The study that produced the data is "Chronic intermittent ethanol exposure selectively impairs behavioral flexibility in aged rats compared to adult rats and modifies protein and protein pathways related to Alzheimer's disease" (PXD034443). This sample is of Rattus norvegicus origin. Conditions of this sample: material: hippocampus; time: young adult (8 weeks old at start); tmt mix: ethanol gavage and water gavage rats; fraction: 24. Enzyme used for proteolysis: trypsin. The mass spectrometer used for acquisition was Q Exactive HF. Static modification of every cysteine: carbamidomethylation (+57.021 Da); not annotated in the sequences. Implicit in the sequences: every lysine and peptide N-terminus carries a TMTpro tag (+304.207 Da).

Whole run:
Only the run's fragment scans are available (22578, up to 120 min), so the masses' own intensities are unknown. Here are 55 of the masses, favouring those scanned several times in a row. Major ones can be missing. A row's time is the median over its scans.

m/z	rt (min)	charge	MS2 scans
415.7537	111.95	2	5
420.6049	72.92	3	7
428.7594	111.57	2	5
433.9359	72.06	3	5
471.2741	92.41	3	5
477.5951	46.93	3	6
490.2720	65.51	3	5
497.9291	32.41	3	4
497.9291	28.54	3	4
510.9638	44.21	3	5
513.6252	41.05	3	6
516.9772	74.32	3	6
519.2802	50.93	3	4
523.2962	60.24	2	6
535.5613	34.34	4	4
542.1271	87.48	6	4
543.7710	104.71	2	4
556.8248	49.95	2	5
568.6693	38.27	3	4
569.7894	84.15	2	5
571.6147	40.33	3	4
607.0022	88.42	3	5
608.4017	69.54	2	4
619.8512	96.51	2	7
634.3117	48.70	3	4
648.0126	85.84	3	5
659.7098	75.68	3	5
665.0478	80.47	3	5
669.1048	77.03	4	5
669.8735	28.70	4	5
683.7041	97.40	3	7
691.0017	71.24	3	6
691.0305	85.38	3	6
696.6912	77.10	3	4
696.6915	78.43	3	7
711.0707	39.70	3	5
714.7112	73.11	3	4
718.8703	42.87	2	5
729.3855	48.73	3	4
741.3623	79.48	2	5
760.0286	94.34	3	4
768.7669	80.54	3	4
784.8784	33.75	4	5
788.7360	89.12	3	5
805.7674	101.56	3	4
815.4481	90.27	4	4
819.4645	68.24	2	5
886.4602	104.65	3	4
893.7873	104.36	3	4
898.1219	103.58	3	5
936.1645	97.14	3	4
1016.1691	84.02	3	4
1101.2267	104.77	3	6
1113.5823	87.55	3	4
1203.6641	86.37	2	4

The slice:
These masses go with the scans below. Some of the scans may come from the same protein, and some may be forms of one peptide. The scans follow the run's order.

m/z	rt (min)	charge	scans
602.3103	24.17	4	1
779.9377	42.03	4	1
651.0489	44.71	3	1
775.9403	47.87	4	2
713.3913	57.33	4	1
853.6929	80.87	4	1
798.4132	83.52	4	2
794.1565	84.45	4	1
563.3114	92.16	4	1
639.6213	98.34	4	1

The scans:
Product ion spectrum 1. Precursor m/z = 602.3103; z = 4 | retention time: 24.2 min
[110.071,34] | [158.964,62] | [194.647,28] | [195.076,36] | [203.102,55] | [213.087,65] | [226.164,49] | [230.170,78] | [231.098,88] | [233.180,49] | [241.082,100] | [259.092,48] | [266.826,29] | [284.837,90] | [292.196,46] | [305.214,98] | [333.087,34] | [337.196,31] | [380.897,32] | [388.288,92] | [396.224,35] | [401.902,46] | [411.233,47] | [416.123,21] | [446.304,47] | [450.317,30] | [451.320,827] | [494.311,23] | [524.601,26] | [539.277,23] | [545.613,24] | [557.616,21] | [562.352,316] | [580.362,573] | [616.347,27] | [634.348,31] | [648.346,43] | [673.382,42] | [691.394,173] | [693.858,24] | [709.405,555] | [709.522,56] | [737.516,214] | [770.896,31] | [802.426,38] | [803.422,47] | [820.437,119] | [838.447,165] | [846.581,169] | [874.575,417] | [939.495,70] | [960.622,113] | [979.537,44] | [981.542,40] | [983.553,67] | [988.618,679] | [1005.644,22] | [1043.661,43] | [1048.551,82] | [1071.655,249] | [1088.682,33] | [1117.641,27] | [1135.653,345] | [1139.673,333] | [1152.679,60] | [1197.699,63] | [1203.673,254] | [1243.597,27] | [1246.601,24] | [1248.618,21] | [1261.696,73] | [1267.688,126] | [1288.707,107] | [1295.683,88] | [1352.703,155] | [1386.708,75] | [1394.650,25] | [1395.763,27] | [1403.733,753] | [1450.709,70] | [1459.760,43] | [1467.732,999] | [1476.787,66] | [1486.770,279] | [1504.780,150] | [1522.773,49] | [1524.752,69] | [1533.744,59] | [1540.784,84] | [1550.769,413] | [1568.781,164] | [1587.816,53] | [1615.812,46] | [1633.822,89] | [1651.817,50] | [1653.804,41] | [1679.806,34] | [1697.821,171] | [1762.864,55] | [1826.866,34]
Annotated peaks: [(110.071, "imm(H)"), (203.102, "TE-CO internal"), (213.087, "TE-H2O internal"), (226.164, "y1++"), (231.098, "TE internal"), (241.082, "EE-H2O internal"), (259.092, "EE internal"), (292.196, "b2+++"), (305.214, "tag ion"), (333.087, "CGD internal"), (451.320, "y1+"), (562.352, "y2-H2O+"), (580.362, "y2+"), (648.346, "b5++"), (691.394, "y3-H2O+"), (709.405, "y3+"), (709.522, "a1+"), (737.516, "b1+"), (820.437, "y4-H2O+"), (838.447, "y4+"), (846.581, "a2+"), (874.575, "b2+"), (939.495, "y5+"), (960.622, "a3+"), (988.618, "b3+"), (1071.655, "b4-CH4SO+"), (1117.641, "b4-H2O+"), (1135.653, "b4+"), (1267.688, "a5+"), (1288.707, "b6-CH4SO+"), (1295.683, "b5+"), (1352.703, "b6+"), (1403.733, "b7-CH4SO+"), (1450.709, "b7-NH3+"), (1467.732, "b7+"), (1504.780, "b8-CH4SO+"), (1540.784, "a8+"), (1550.769, "b8-H2O+"), (1568.781, "b8+"), (1633.822, "b9-CH4SO+"), (1679.806, "b9-H2O+"), (1697.821, "b9+"), (1762.864, "b10-CH4SO+"), (1826.866, "b10+")]
Potential peptides:
  KHNM[Oxidation]CGDTEEEK: 0.99
Source protein: Glutathione S-transferase Mu 5 (Gstm5, Q9Z1B2)

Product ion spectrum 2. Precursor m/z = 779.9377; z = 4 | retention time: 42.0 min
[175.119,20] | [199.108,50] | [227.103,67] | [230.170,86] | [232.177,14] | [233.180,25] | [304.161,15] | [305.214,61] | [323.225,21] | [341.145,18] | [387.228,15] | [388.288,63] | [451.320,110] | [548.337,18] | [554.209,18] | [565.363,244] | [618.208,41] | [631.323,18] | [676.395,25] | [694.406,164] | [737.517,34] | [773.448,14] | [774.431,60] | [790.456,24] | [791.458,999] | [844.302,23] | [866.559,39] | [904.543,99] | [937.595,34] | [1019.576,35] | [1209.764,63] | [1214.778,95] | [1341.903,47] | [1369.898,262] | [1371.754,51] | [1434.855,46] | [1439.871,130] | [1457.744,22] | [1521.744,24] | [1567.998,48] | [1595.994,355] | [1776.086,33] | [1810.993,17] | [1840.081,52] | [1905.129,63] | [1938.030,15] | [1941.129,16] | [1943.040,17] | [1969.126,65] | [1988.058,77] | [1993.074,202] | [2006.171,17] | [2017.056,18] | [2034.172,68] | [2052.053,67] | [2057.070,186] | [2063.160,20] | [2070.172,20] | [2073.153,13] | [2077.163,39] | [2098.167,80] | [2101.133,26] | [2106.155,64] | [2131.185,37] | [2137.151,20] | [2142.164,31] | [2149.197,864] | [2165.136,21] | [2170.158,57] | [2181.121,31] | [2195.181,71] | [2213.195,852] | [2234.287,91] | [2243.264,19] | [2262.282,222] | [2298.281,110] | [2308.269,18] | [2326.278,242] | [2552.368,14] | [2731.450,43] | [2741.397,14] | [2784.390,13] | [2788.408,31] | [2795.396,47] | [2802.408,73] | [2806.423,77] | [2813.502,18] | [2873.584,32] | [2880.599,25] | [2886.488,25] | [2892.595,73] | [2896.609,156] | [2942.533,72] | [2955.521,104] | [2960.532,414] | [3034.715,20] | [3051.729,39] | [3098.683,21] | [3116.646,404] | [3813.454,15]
Annotated peaks: [(199.108, "PE-CO internal"), (227.103, "PE internal"), (305.214, "tag ion"), (341.145, "PEN internal"), (387.228, "y4-H2O++"), (451.320, "y1+"), (548.337, "y2-NH3+"), (565.363, "y2+"), (618.208, "PM[Oxidation]EED internal"), (676.395, "y3-H2O+"), (694.406, "y3+"), (737.517, "b1+"), (773.448, "y4-H2O+"), (774.431, "y4-NH3+"), (791.458, "y4+"), (866.559, "b2+"), (904.543, "y5+"), (937.595, "b3+"), (1019.576, "y6+"), (1341.903, "a4+"), (1369.898, "b4+"), (1457.744, "y10-CH4SO+"), (1521.744, "y10+"), (1567.998, "a6+"), (1595.994, "b6+"), (1776.086, "b8-CH4SO+"), (1840.081, "b8+"), (1905.129, "b9-CH4SO+"), (1941.129, "a9+"), (1969.126, "b9+"), (2034.172, "b10-CH4SO+"), (2070.172, "a10+"), (2098.167, "b10+"), (2149.197, "b11-CH4SO+"), (2195.181, "b11-H2O+"), (2213.195, "b11+"), (2262.282, "b12-CH4SO+"), (2298.281, "a12+"), (2308.269, "b12-H2O+"), (2326.278, "b12+"), (2552.368, "b14+")]
Potential peptides:
  KEAKPEPM[Oxidation]EEDLPENK: 0.99
Source protein: Stress-induced-phosphoprotein 1 (Stip1, O35814)

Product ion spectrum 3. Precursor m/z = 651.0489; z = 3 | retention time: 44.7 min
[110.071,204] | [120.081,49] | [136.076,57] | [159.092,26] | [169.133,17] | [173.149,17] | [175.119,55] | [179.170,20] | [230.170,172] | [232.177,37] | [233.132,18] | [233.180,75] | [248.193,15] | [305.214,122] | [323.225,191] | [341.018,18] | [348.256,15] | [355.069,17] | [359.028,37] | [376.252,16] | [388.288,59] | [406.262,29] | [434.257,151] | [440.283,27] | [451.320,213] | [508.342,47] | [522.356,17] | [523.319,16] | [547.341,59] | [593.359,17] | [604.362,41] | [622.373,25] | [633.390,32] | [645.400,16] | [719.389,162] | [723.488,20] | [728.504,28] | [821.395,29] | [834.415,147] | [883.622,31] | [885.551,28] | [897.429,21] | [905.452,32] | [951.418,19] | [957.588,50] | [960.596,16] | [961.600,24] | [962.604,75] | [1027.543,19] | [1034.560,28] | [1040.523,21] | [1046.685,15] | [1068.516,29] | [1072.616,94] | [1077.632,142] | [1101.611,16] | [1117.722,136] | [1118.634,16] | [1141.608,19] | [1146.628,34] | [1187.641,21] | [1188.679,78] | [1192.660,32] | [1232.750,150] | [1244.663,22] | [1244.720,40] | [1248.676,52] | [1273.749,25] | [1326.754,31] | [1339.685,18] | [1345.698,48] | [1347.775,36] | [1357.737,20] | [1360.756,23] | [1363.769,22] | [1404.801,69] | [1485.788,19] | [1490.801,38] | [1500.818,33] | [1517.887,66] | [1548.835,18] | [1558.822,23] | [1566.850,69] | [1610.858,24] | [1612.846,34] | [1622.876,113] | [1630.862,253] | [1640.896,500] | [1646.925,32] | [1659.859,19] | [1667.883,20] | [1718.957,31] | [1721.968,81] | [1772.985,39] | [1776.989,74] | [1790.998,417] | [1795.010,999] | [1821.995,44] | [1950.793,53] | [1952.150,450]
Annotated peaks: [(136.076, "imm(Y)"), (305.214, "tag ion"), (406.262, "a1+"), (434.257, "b1+"), (451.320, "y1+"), (547.341, "b2+"), (604.362, "b3+"), (719.389, "b4+"), (834.415, "b5+"), (883.622, "y2+"), (905.452, "b6+"), (1040.523, "a7+"), (1046.685, "y3+"), (1068.516, "b7+"), (1117.722, "y4+"), (1232.750, "y5+"), (1347.775, "y6+"), (1404.801, "y7+"), (1500.818, "b8+"), (1517.887, "y8+")]
Potential peptides:
  ELGN[Deamidated]DAYKK: 0.99
Source protein: Stress-induced-phosphoprotein 1 (Stip1, O35814)

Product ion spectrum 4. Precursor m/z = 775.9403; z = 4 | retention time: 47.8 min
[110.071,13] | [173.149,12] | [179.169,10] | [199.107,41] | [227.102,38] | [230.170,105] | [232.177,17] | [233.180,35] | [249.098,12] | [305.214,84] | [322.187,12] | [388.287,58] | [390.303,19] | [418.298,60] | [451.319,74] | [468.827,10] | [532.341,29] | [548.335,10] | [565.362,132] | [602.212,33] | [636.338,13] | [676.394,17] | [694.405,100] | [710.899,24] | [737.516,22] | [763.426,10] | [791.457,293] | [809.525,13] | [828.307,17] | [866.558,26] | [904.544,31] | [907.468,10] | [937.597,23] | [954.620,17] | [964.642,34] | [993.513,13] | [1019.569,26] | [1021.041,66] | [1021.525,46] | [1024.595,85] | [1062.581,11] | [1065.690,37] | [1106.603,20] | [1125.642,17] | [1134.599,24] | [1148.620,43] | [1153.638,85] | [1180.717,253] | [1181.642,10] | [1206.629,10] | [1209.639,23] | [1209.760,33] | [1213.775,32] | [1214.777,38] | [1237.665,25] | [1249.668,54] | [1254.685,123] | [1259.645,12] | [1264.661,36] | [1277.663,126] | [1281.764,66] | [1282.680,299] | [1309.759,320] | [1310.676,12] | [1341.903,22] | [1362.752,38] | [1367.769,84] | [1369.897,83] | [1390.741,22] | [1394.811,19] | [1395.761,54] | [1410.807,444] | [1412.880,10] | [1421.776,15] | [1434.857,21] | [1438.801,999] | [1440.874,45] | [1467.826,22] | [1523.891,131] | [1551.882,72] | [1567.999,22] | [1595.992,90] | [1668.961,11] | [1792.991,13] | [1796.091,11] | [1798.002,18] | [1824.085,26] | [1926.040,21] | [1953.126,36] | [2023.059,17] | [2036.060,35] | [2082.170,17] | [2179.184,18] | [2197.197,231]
Compared with scan 2, the neutral mass is about 15.99 Da lighter. Recurring here: scan 2's b4+, b6+, y1+, y2+, y3+, y4+, y5+ and y6+. Shifted by that mass: that scan's b8+ to 1824.085, b9+ to 1953.126, b10+ to 2082.170, b11+ to 2197.197.
Annotated peaks: [(305.214, "tag ion"), (451.319, "y1+"), (548.335, "y2-NH3+"), (565.362, "y2+"), (602.212, "PMEED internal"), (676.394, "y3-H2O+"), (694.405, "y3+"), (737.516, "b1+"), (791.457, "y4+"), (866.558, "b2+"), (904.544, "y5+"), (937.597, "b3+"), (1019.569, "y6+"), (1148.620, "y7+"), (1259.645, "y8-H2O+"), (1277.663, "y8+"), (1341.903, "a4+"), (1369.897, "b4+"), (1567.999, "a6+"), (1595.992, "b6+"), (1796.091, "a8+"), (1824.085, "b8+"), (1953.126, "b9+"), (2082.170, "b10+"), (2179.184, "b11-H2O+"), (2197.197, "b11+")]
Potential peptides:
  KEAKPEPMEEDLPENK: 0.99
Source protein: Stress-induced-phosphoprotein 1 (Stip1, O35814)

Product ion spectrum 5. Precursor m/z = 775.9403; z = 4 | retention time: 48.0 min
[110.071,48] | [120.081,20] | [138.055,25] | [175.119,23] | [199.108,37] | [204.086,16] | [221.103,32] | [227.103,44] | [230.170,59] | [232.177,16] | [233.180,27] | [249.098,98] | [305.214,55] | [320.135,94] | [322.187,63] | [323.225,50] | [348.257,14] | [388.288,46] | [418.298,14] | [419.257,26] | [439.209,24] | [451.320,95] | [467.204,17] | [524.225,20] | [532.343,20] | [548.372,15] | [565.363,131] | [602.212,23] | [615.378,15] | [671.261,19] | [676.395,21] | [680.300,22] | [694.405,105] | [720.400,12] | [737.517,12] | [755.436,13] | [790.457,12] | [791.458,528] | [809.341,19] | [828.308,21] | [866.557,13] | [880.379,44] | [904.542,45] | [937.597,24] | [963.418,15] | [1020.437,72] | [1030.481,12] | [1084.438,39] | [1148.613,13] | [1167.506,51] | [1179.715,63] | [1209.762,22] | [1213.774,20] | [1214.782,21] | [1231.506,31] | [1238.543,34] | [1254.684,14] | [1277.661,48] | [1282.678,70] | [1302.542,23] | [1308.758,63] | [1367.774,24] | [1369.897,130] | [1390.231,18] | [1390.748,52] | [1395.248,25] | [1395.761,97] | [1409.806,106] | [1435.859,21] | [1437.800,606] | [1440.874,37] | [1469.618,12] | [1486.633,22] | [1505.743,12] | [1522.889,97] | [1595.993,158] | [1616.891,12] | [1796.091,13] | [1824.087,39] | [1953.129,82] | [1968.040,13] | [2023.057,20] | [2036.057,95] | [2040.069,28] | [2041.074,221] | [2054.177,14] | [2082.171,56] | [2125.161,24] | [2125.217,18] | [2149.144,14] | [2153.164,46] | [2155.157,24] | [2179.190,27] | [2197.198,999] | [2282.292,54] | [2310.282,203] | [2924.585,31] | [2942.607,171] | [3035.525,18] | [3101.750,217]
The same precursor as scan 4 and at about the same time. Recurring here: that scan's b11+, y1+, y2+, y3+, y4+, y5+, y7+ and y8+.
Annotated peaks: [(199.108, "PE-CO internal"), (227.103, "PE internal"), (305.214, "tag ion"), (451.320, "y1+"), (565.363, "y2+"), (602.212, "PMEED internal"), (676.395, "y3-H2O+"), (694.405, "y3+"), (737.517, "b1+"), (791.458, "y4+"), (866.557, "b2+"), (904.542, "y5+"), (937.597, "b3+"), (1148.613, "y7+"), (1277.661, "y8+"), (1369.897, "b4+"), (1505.743, "y10+"), (1595.993, "b6+"), (1796.091, "a8+"), (1824.087, "b8+"), (1953.129, "b9+"), (2054.177, "a10+"), (2082.171, "b10+"), (2179.190, "b11-H2O+"), (2197.198, "b11+"), (2282.292, "a12+"), (2310.282, "b12+")]
Potential peptides:
  KEAKPEPMEEDLPENK: 0.99
Source protein: Stress-induced-phosphoprotein 1 (Stip1, O35814)

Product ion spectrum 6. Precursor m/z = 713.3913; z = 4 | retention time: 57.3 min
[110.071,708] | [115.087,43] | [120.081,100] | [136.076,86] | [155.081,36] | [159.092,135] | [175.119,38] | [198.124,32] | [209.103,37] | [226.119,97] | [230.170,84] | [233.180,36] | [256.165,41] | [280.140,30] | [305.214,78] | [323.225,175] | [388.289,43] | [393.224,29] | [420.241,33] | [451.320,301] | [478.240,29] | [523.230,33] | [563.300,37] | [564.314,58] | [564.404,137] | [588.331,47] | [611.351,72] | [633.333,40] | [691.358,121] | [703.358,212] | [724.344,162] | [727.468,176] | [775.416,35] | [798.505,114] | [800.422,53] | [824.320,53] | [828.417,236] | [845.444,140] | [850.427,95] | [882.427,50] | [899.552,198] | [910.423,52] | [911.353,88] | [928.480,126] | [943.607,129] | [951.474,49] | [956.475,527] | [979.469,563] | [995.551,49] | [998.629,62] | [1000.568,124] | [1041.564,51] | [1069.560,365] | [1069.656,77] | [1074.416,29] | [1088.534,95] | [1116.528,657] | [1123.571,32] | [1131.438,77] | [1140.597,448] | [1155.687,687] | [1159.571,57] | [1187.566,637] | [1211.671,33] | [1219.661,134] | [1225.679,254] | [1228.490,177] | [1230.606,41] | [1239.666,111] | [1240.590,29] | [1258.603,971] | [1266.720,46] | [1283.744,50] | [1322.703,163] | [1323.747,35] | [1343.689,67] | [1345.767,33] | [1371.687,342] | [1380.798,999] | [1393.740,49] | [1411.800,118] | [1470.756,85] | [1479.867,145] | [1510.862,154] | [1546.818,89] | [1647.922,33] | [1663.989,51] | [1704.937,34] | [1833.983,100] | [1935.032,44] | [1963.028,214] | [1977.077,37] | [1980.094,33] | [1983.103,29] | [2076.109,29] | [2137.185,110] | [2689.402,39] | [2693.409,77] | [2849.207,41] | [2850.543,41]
Annotated peaks: -
Potential peptides: no peptide assigned
A peptide near this m/z would explain some peaks: EEQHQLAVTAYIK, charge 3, m/z 713.41; its peaks: y1+ 451.320, b2+ 563.300, y2+ 564.404, b3+ 691.358, y3+ 727.468, y4+ 798.505, b4+ 828.417, y5+ 899.552, b5+ 956.475, b6+ 1069.560, y7+ 1069.656, b7+ 1140.597, b8+ 1239.666

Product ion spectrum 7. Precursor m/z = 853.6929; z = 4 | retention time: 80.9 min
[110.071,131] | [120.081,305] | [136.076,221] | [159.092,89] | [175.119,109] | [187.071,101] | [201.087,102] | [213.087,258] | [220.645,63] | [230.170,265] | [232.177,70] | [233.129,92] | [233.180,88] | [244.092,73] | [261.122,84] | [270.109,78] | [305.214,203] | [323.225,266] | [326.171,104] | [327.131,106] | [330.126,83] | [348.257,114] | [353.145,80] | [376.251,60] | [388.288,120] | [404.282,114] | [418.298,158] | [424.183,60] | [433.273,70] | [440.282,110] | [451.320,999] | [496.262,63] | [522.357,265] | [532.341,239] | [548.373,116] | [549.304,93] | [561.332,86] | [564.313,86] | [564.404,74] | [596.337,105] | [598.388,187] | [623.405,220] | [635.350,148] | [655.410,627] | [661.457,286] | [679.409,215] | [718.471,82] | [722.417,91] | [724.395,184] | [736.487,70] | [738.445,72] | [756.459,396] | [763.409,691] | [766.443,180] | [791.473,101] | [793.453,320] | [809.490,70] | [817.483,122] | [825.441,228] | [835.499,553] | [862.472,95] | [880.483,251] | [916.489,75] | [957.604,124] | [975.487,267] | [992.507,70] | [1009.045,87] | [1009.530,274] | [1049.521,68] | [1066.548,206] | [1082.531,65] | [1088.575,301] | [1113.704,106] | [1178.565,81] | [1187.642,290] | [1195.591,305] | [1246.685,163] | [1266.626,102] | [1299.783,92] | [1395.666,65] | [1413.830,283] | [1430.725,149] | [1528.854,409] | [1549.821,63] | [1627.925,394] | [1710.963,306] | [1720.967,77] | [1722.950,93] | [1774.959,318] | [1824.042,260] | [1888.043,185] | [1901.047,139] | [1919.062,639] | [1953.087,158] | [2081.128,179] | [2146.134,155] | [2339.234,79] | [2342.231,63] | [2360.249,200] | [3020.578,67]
Annotated peaks: [(120.081, "imm(F)"), (159.092, "imm(W)"), (305.214, "tag ion"), (418.298, "b1+"), (451.320, "y1+"), (532.341, "b2+"), (564.404, "y2+"), (661.457, "y3+"), (679.409, "b3+"), (793.453, "b4+"), (862.472, "b5-H2O+"), (880.483, "b5+"), (957.604, "y6+"), (992.507, "b6-NH3+"), (1009.045, "y14++"), (1009.530, "b6+"), (1049.521, "b7-NH3+"), (1066.548, "b7+"), (1113.704, "y7+"), (1178.565, "b8-NH3+"), (1195.591, "b8+"), (1266.626, "b9+"), (1299.783, "y8+"), (1395.666, "b10+"), (1413.830, "y9+"), (1528.854, "y10+"), (1627.925, "y11+"), (1710.963, "y12-CH4SO+"), (1774.959, "y12+"), (1824.042, "y13-CH4SO+"), (1888.043, "y13+"), (1953.087, "y14-CH4SO+"), (2146.134, "y15+"), (2339.234, "y18-CH4SO+")]
Potential peptides:
  LNFNSEGEAEELM[Oxidation]VDNWRPAQPLK: 0.99
Source protein: Carbonic anhydrase 2 (Ca2, P27139)

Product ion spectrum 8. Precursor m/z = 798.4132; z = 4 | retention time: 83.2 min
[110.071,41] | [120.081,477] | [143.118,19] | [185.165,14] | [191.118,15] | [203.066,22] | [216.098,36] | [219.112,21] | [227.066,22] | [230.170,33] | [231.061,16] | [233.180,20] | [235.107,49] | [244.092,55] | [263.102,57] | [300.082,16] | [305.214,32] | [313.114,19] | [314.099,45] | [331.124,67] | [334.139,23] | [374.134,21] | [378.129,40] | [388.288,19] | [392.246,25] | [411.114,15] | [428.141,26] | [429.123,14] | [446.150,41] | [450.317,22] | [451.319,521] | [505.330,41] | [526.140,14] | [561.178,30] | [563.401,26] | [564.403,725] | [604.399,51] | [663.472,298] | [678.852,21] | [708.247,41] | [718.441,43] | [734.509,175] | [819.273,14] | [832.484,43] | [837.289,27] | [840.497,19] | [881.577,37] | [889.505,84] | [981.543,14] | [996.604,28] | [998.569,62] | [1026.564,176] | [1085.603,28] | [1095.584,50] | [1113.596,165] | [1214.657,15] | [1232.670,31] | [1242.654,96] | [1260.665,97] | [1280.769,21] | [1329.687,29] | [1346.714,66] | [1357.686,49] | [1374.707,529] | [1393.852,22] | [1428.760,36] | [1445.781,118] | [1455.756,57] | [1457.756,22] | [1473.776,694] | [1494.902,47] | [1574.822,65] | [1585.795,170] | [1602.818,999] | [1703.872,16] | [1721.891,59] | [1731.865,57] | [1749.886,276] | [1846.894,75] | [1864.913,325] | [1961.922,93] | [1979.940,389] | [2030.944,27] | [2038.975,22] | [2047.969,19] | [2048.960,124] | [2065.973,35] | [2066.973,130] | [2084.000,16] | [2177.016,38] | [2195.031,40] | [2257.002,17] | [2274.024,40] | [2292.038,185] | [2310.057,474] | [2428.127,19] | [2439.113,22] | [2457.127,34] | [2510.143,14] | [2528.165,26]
Annotated peaks: [(110.071, "imm(H)"), (120.081, "imm(F)"), (191.118, "FA-CO internal"), (203.066, "DS internal"), (216.098, "SQ internal"), (219.112, "FA internal"), (231.061, "DD internal"), (235.107, "SF internal"), (244.092, "QD internal"), (263.102, "FD internal"), (305.214, "tag ion"), (313.114, "DSQ-H2O internal"), (331.124, "DSQ internal"), (334.139, "DFA internal"), (378.129, "FDD internal"), (392.246, "b1+"), (446.150, "DDSQ internal"), (451.319, "y1+"), (505.330, "b2+"), (564.403, "y2+"), (604.399, "b3+"), (663.472, "y3+"), (678.852, "b10-H2O++"), (718.441, "b4+"), (734.509, "y4+"), (832.484, "b5+"), (881.577, "y5+"), (889.505, "b6+"), (996.604, "y6+"), (998.569, "a7+"), (1026.564, "b7+"), (1085.603, "a8+"), (1095.584, "b8-H2O+"), (1113.596, "b8+"), (1232.670, "a9+"), (1242.654, "b9-H2O+"), (1260.665, "b9+"), (1346.714, "a10+"), (1357.686, "b10-NH3+"), (1374.707, "b10+"), (1445.781, "a11+"), (1455.756, "b11-H2O+"), (1473.776, "b11+"), (1574.822, "a12+"), (1585.795, "b12-NH3+"), (1602.818, "b12+"), (1721.891, "a13+"), (1731.865, "b13-H2O+"), (1749.886, "b13+"), (1846.894, "b14-H2O+"), (1864.913, "b14+"), (1961.922, "b15-H2O+"), (1979.940, "b15+"), (2038.975, "a16+"), (2048.960, "b16-H2O+"), (2066.973, "b16+"), (2177.016, "b17-H2O+"), (2195.031, "b17+"), (2292.038, "b18-H2O+"), (2310.057, "b18+"), (2439.113, "b19-H2O+"), (2457.127, "b19+"), (2510.143, "b20-H2O+"), (2528.165, "b20+")]
Potential peptides:
  SIVNNGHSFNVEFDDSQDFAVLK: 0.99
Source protein: Carbonic anhydrase 2 (Ca2, P27139)

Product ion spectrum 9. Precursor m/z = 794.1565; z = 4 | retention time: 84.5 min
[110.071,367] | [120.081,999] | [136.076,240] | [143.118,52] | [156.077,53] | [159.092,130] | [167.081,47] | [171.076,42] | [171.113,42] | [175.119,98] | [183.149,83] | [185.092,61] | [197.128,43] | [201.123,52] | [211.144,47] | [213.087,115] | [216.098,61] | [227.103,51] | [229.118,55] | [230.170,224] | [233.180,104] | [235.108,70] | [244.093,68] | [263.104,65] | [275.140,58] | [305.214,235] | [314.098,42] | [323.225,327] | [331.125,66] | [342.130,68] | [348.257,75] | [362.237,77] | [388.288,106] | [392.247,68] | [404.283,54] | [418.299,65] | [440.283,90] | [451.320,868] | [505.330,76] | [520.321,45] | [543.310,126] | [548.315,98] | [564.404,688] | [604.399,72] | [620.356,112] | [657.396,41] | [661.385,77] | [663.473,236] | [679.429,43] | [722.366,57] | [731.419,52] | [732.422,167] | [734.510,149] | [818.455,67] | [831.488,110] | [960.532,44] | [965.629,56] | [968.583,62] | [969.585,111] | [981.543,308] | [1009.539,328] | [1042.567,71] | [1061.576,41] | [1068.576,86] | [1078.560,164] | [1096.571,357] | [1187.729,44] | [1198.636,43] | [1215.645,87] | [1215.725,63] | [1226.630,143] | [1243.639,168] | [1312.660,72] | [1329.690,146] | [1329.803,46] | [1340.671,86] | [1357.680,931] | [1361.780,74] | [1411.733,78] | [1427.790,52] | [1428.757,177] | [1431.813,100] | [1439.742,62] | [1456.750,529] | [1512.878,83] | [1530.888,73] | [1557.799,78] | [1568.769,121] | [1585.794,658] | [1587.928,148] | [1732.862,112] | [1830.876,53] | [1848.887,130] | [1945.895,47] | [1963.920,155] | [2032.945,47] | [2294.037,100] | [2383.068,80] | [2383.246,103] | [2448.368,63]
Annotated peaks: [(110.071, "imm(H)"), (120.081, "imm(F)"), (143.118, "AV-CO internal"), (171.113, "AV internal"), (201.123, "VE-CO internal"), (216.098, "SQ internal"), (229.118, "VE internal"), (235.108, "SF internal"), (244.093, "QD internal"), (263.104, "FD internal"), (305.214, "tag ion"), (331.125, "DSQ internal"), (392.247, "b1+"), (451.320, "y1+"), (505.330, "b2+"), (564.404, "y2+"), (604.399, "b3+"), (663.473, "y3+"), (734.510, "y4+"), (981.543, "a7+"), (1009.539, "b7+"), (1068.576, "a8+"), (1078.560, "b8-H2O+"), (1096.571, "b8+"), (1215.645, "a9+"), (1243.639, "b9+"), (1329.690, "a10+"), (1357.680, "b10+"), (1428.757, "a11+"), (1456.750, "b11+"), (1557.799, "a12+"), (1568.769, "b12-NH3+"), (1585.794, "b12+"), (1732.862, "b13+"), (1830.876, "b14-NH3+"), (1945.895, "b15-NH3+")]
Potential peptides:
  SIVN[Ammonia-loss]NGHSFNVEFDDSQDFAVLK: 0.35
  SIVNN[Ammonia-loss]GHSFNVEFDDSQDFAVLK: 0.35
The site of the modification is ambiguous.
Source protein: Carbonic anhydrase 2 (Ca2, P27139), if the peptide is right

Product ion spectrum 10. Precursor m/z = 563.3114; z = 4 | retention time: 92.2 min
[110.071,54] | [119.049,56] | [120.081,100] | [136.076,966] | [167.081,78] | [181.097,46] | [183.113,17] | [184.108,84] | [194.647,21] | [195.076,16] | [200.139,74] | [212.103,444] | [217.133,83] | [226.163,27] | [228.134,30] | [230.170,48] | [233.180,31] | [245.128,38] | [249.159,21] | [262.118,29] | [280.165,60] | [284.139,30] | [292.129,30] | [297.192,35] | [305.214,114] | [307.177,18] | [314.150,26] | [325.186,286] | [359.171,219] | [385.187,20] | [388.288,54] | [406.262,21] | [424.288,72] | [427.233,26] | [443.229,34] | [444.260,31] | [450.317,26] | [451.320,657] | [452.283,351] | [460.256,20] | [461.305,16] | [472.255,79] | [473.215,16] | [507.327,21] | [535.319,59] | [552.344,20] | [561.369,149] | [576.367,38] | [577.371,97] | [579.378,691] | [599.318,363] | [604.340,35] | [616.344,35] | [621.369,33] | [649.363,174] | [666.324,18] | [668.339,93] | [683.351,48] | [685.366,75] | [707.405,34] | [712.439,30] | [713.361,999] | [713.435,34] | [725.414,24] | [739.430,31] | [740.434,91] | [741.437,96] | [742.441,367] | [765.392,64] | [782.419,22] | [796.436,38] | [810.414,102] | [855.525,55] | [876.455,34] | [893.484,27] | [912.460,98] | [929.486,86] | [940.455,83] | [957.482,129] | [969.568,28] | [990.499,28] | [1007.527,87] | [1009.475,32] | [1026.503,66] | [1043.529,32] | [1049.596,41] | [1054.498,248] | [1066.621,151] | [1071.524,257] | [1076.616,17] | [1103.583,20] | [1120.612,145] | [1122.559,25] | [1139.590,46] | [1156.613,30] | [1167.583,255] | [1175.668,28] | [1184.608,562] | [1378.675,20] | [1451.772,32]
Annotated peaks: [(120.081, "imm(F)"), (136.076, "imm(Y)"), (184.108, "NP-CO internal"), (200.139, "NL-CO internal"), (212.103, "NP internal"), (217.133, "PF-CO internal"), (226.163, "y1++"), (228.134, "NL internal"), (245.128, "PF internal"), (262.118, "FN internal"), (292.129, "YQ internal"), (305.214, "tag ion"), (325.186, "NLP internal"), (359.171, "NPF internal"), (424.288, "a1+"), (451.320, "y1+"), (452.283, "b1+"), (472.255, "PFNL internal"), (473.215, "NPFN internal"), (535.319, "b2-CH4SO+"), (561.369, "y2-H2O+"), (579.378, "y2+"), (599.318, "b2+"), (649.363, "b3-CH4SO+"), (683.351, "PFNLPN internal"), (685.366, "a3+"), (713.361, "b3+"), (725.414, "y3-NH3+"), (742.441, "y3+"), (782.419, "a4+"), (810.414, "b4+"), (855.525, "y4+"), (893.484, "b5-CH4SO+"), (929.486, "a5+"), (940.455, "b5-NH3+"), (957.482, "b5+"), (969.568, "y5+"), (1007.527, "b6-CH4SO+"), (1043.529, "a6+"), (1049.596, "y6-NH3+"), (1054.498, "b6-NH3+"), (1066.621, "y6+"), (1071.524, "b6+"), (1120.612, "b7-CH4SO+"), (1156.613, "a7+"), (1167.583, "b7-NH3+"), (1184.608, "b7+"), (1378.675, "b9-NH3+")]
Potential peptides:
  FM[Oxidation]NPFNLPNLYQK: 0.99
Source protein: Stress-induced-phosphoprotein 1 (Stip1, O35814)

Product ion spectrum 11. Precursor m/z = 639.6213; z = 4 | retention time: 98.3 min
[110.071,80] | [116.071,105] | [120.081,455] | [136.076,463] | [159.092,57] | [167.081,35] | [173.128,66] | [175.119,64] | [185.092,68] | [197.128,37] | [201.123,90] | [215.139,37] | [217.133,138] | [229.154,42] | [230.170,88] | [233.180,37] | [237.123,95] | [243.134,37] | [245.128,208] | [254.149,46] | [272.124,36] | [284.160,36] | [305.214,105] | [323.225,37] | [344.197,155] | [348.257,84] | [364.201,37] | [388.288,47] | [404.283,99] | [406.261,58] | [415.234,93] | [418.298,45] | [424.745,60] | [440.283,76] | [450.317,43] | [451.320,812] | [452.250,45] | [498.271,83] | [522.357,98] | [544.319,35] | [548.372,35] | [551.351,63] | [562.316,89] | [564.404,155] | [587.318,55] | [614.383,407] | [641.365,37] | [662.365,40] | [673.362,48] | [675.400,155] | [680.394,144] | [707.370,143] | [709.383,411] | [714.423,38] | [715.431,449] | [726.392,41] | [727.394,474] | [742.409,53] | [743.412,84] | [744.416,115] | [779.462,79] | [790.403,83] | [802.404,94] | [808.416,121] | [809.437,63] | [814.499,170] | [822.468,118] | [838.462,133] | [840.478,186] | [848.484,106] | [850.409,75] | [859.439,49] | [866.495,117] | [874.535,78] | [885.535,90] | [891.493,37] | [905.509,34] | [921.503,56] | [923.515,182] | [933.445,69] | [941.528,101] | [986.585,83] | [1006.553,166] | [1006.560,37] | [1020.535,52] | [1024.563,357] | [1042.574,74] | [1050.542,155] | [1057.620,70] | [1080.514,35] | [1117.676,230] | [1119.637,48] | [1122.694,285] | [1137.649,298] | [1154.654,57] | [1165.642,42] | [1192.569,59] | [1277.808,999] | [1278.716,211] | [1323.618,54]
Annotated peaks: [(120.081, "imm(F)"), (136.076, "imm(Y)"), (173.128, "SL-CO internal"), (197.128, "LT-H2O internal"), (201.123, "SL internal"), (215.139, "LT internal"), (217.133, "PF-CO internal"), (245.128, "PF internal"), (305.214, "tag ion"), (344.197, "PFV internal"), (406.261, "b1+"), (415.234, "PFVA internal"), (451.320, "y1+"), (587.318, "PFVATA internal"), (614.383, "y2+"), (709.383, "b4-H2O+"), (715.431, "y3+"), (727.394, "b4+"), (814.499, "y4+"), (822.468, "b5-H2O+"), (840.478, "b5+"), (885.535, "y5+"), (923.515, "b6-H2O+"), (941.528, "b6+"), (986.585, "y6+"), (1024.563, "b7-H2O+"), (1042.574, "b7+"), (1057.620, "y7+"), (1137.649, "b8-H2O+")]
Potential peptides:
  TYASLTTLPFVATAVTYK: 0.99
Source protein: Complex I assembly factor TMEM126B, mitochondrial (Tmem126b, B2RZD2)

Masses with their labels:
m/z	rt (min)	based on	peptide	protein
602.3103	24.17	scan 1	KHNM[Oxidation]CGDTEEEK	Gstm5
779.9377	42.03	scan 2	KEAKPEPM[Oxidation]EEDLPENK	Stip1
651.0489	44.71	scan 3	ELGN[Deamidated]DAYKK	Stip1
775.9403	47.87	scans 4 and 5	KEAKPEPMEEDLPENK	Stip1
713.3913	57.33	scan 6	unknown	-
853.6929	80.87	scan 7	LNFNSEGEAEELM[Oxidation]VDNWRPAQPLK	Ca2
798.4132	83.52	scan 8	SIVNNGHSFNVEFDDSQDFAVLK	Ca2
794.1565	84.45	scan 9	SIVN[Ammonia-loss]NGHSFNVEFDDSQDFAVLK (only a guess)	Ca2, if the peptide is right
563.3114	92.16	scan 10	FM[Oxidation]NPFNLPNLYQK	Stip1
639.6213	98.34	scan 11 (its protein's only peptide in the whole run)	TYASLTTLPFVATAVTYK	Tmem126b (rests on one peptide)

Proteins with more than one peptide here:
- Scans 2, 3, 4, 5 and 10: 3 peptides of Stress-induced-phosphoprotein 1 (Stip1, O35814). These scans cover residues 124-136, 207-222 and 230-238 of its 543 residues.
- Scans 7 and 8: 2 peptides of Carbonic anhydrase 2 (Ca2, P27139). These scans cover residues 58-80 and 228-251 of its 260 residues. Scan 9 may belong here too.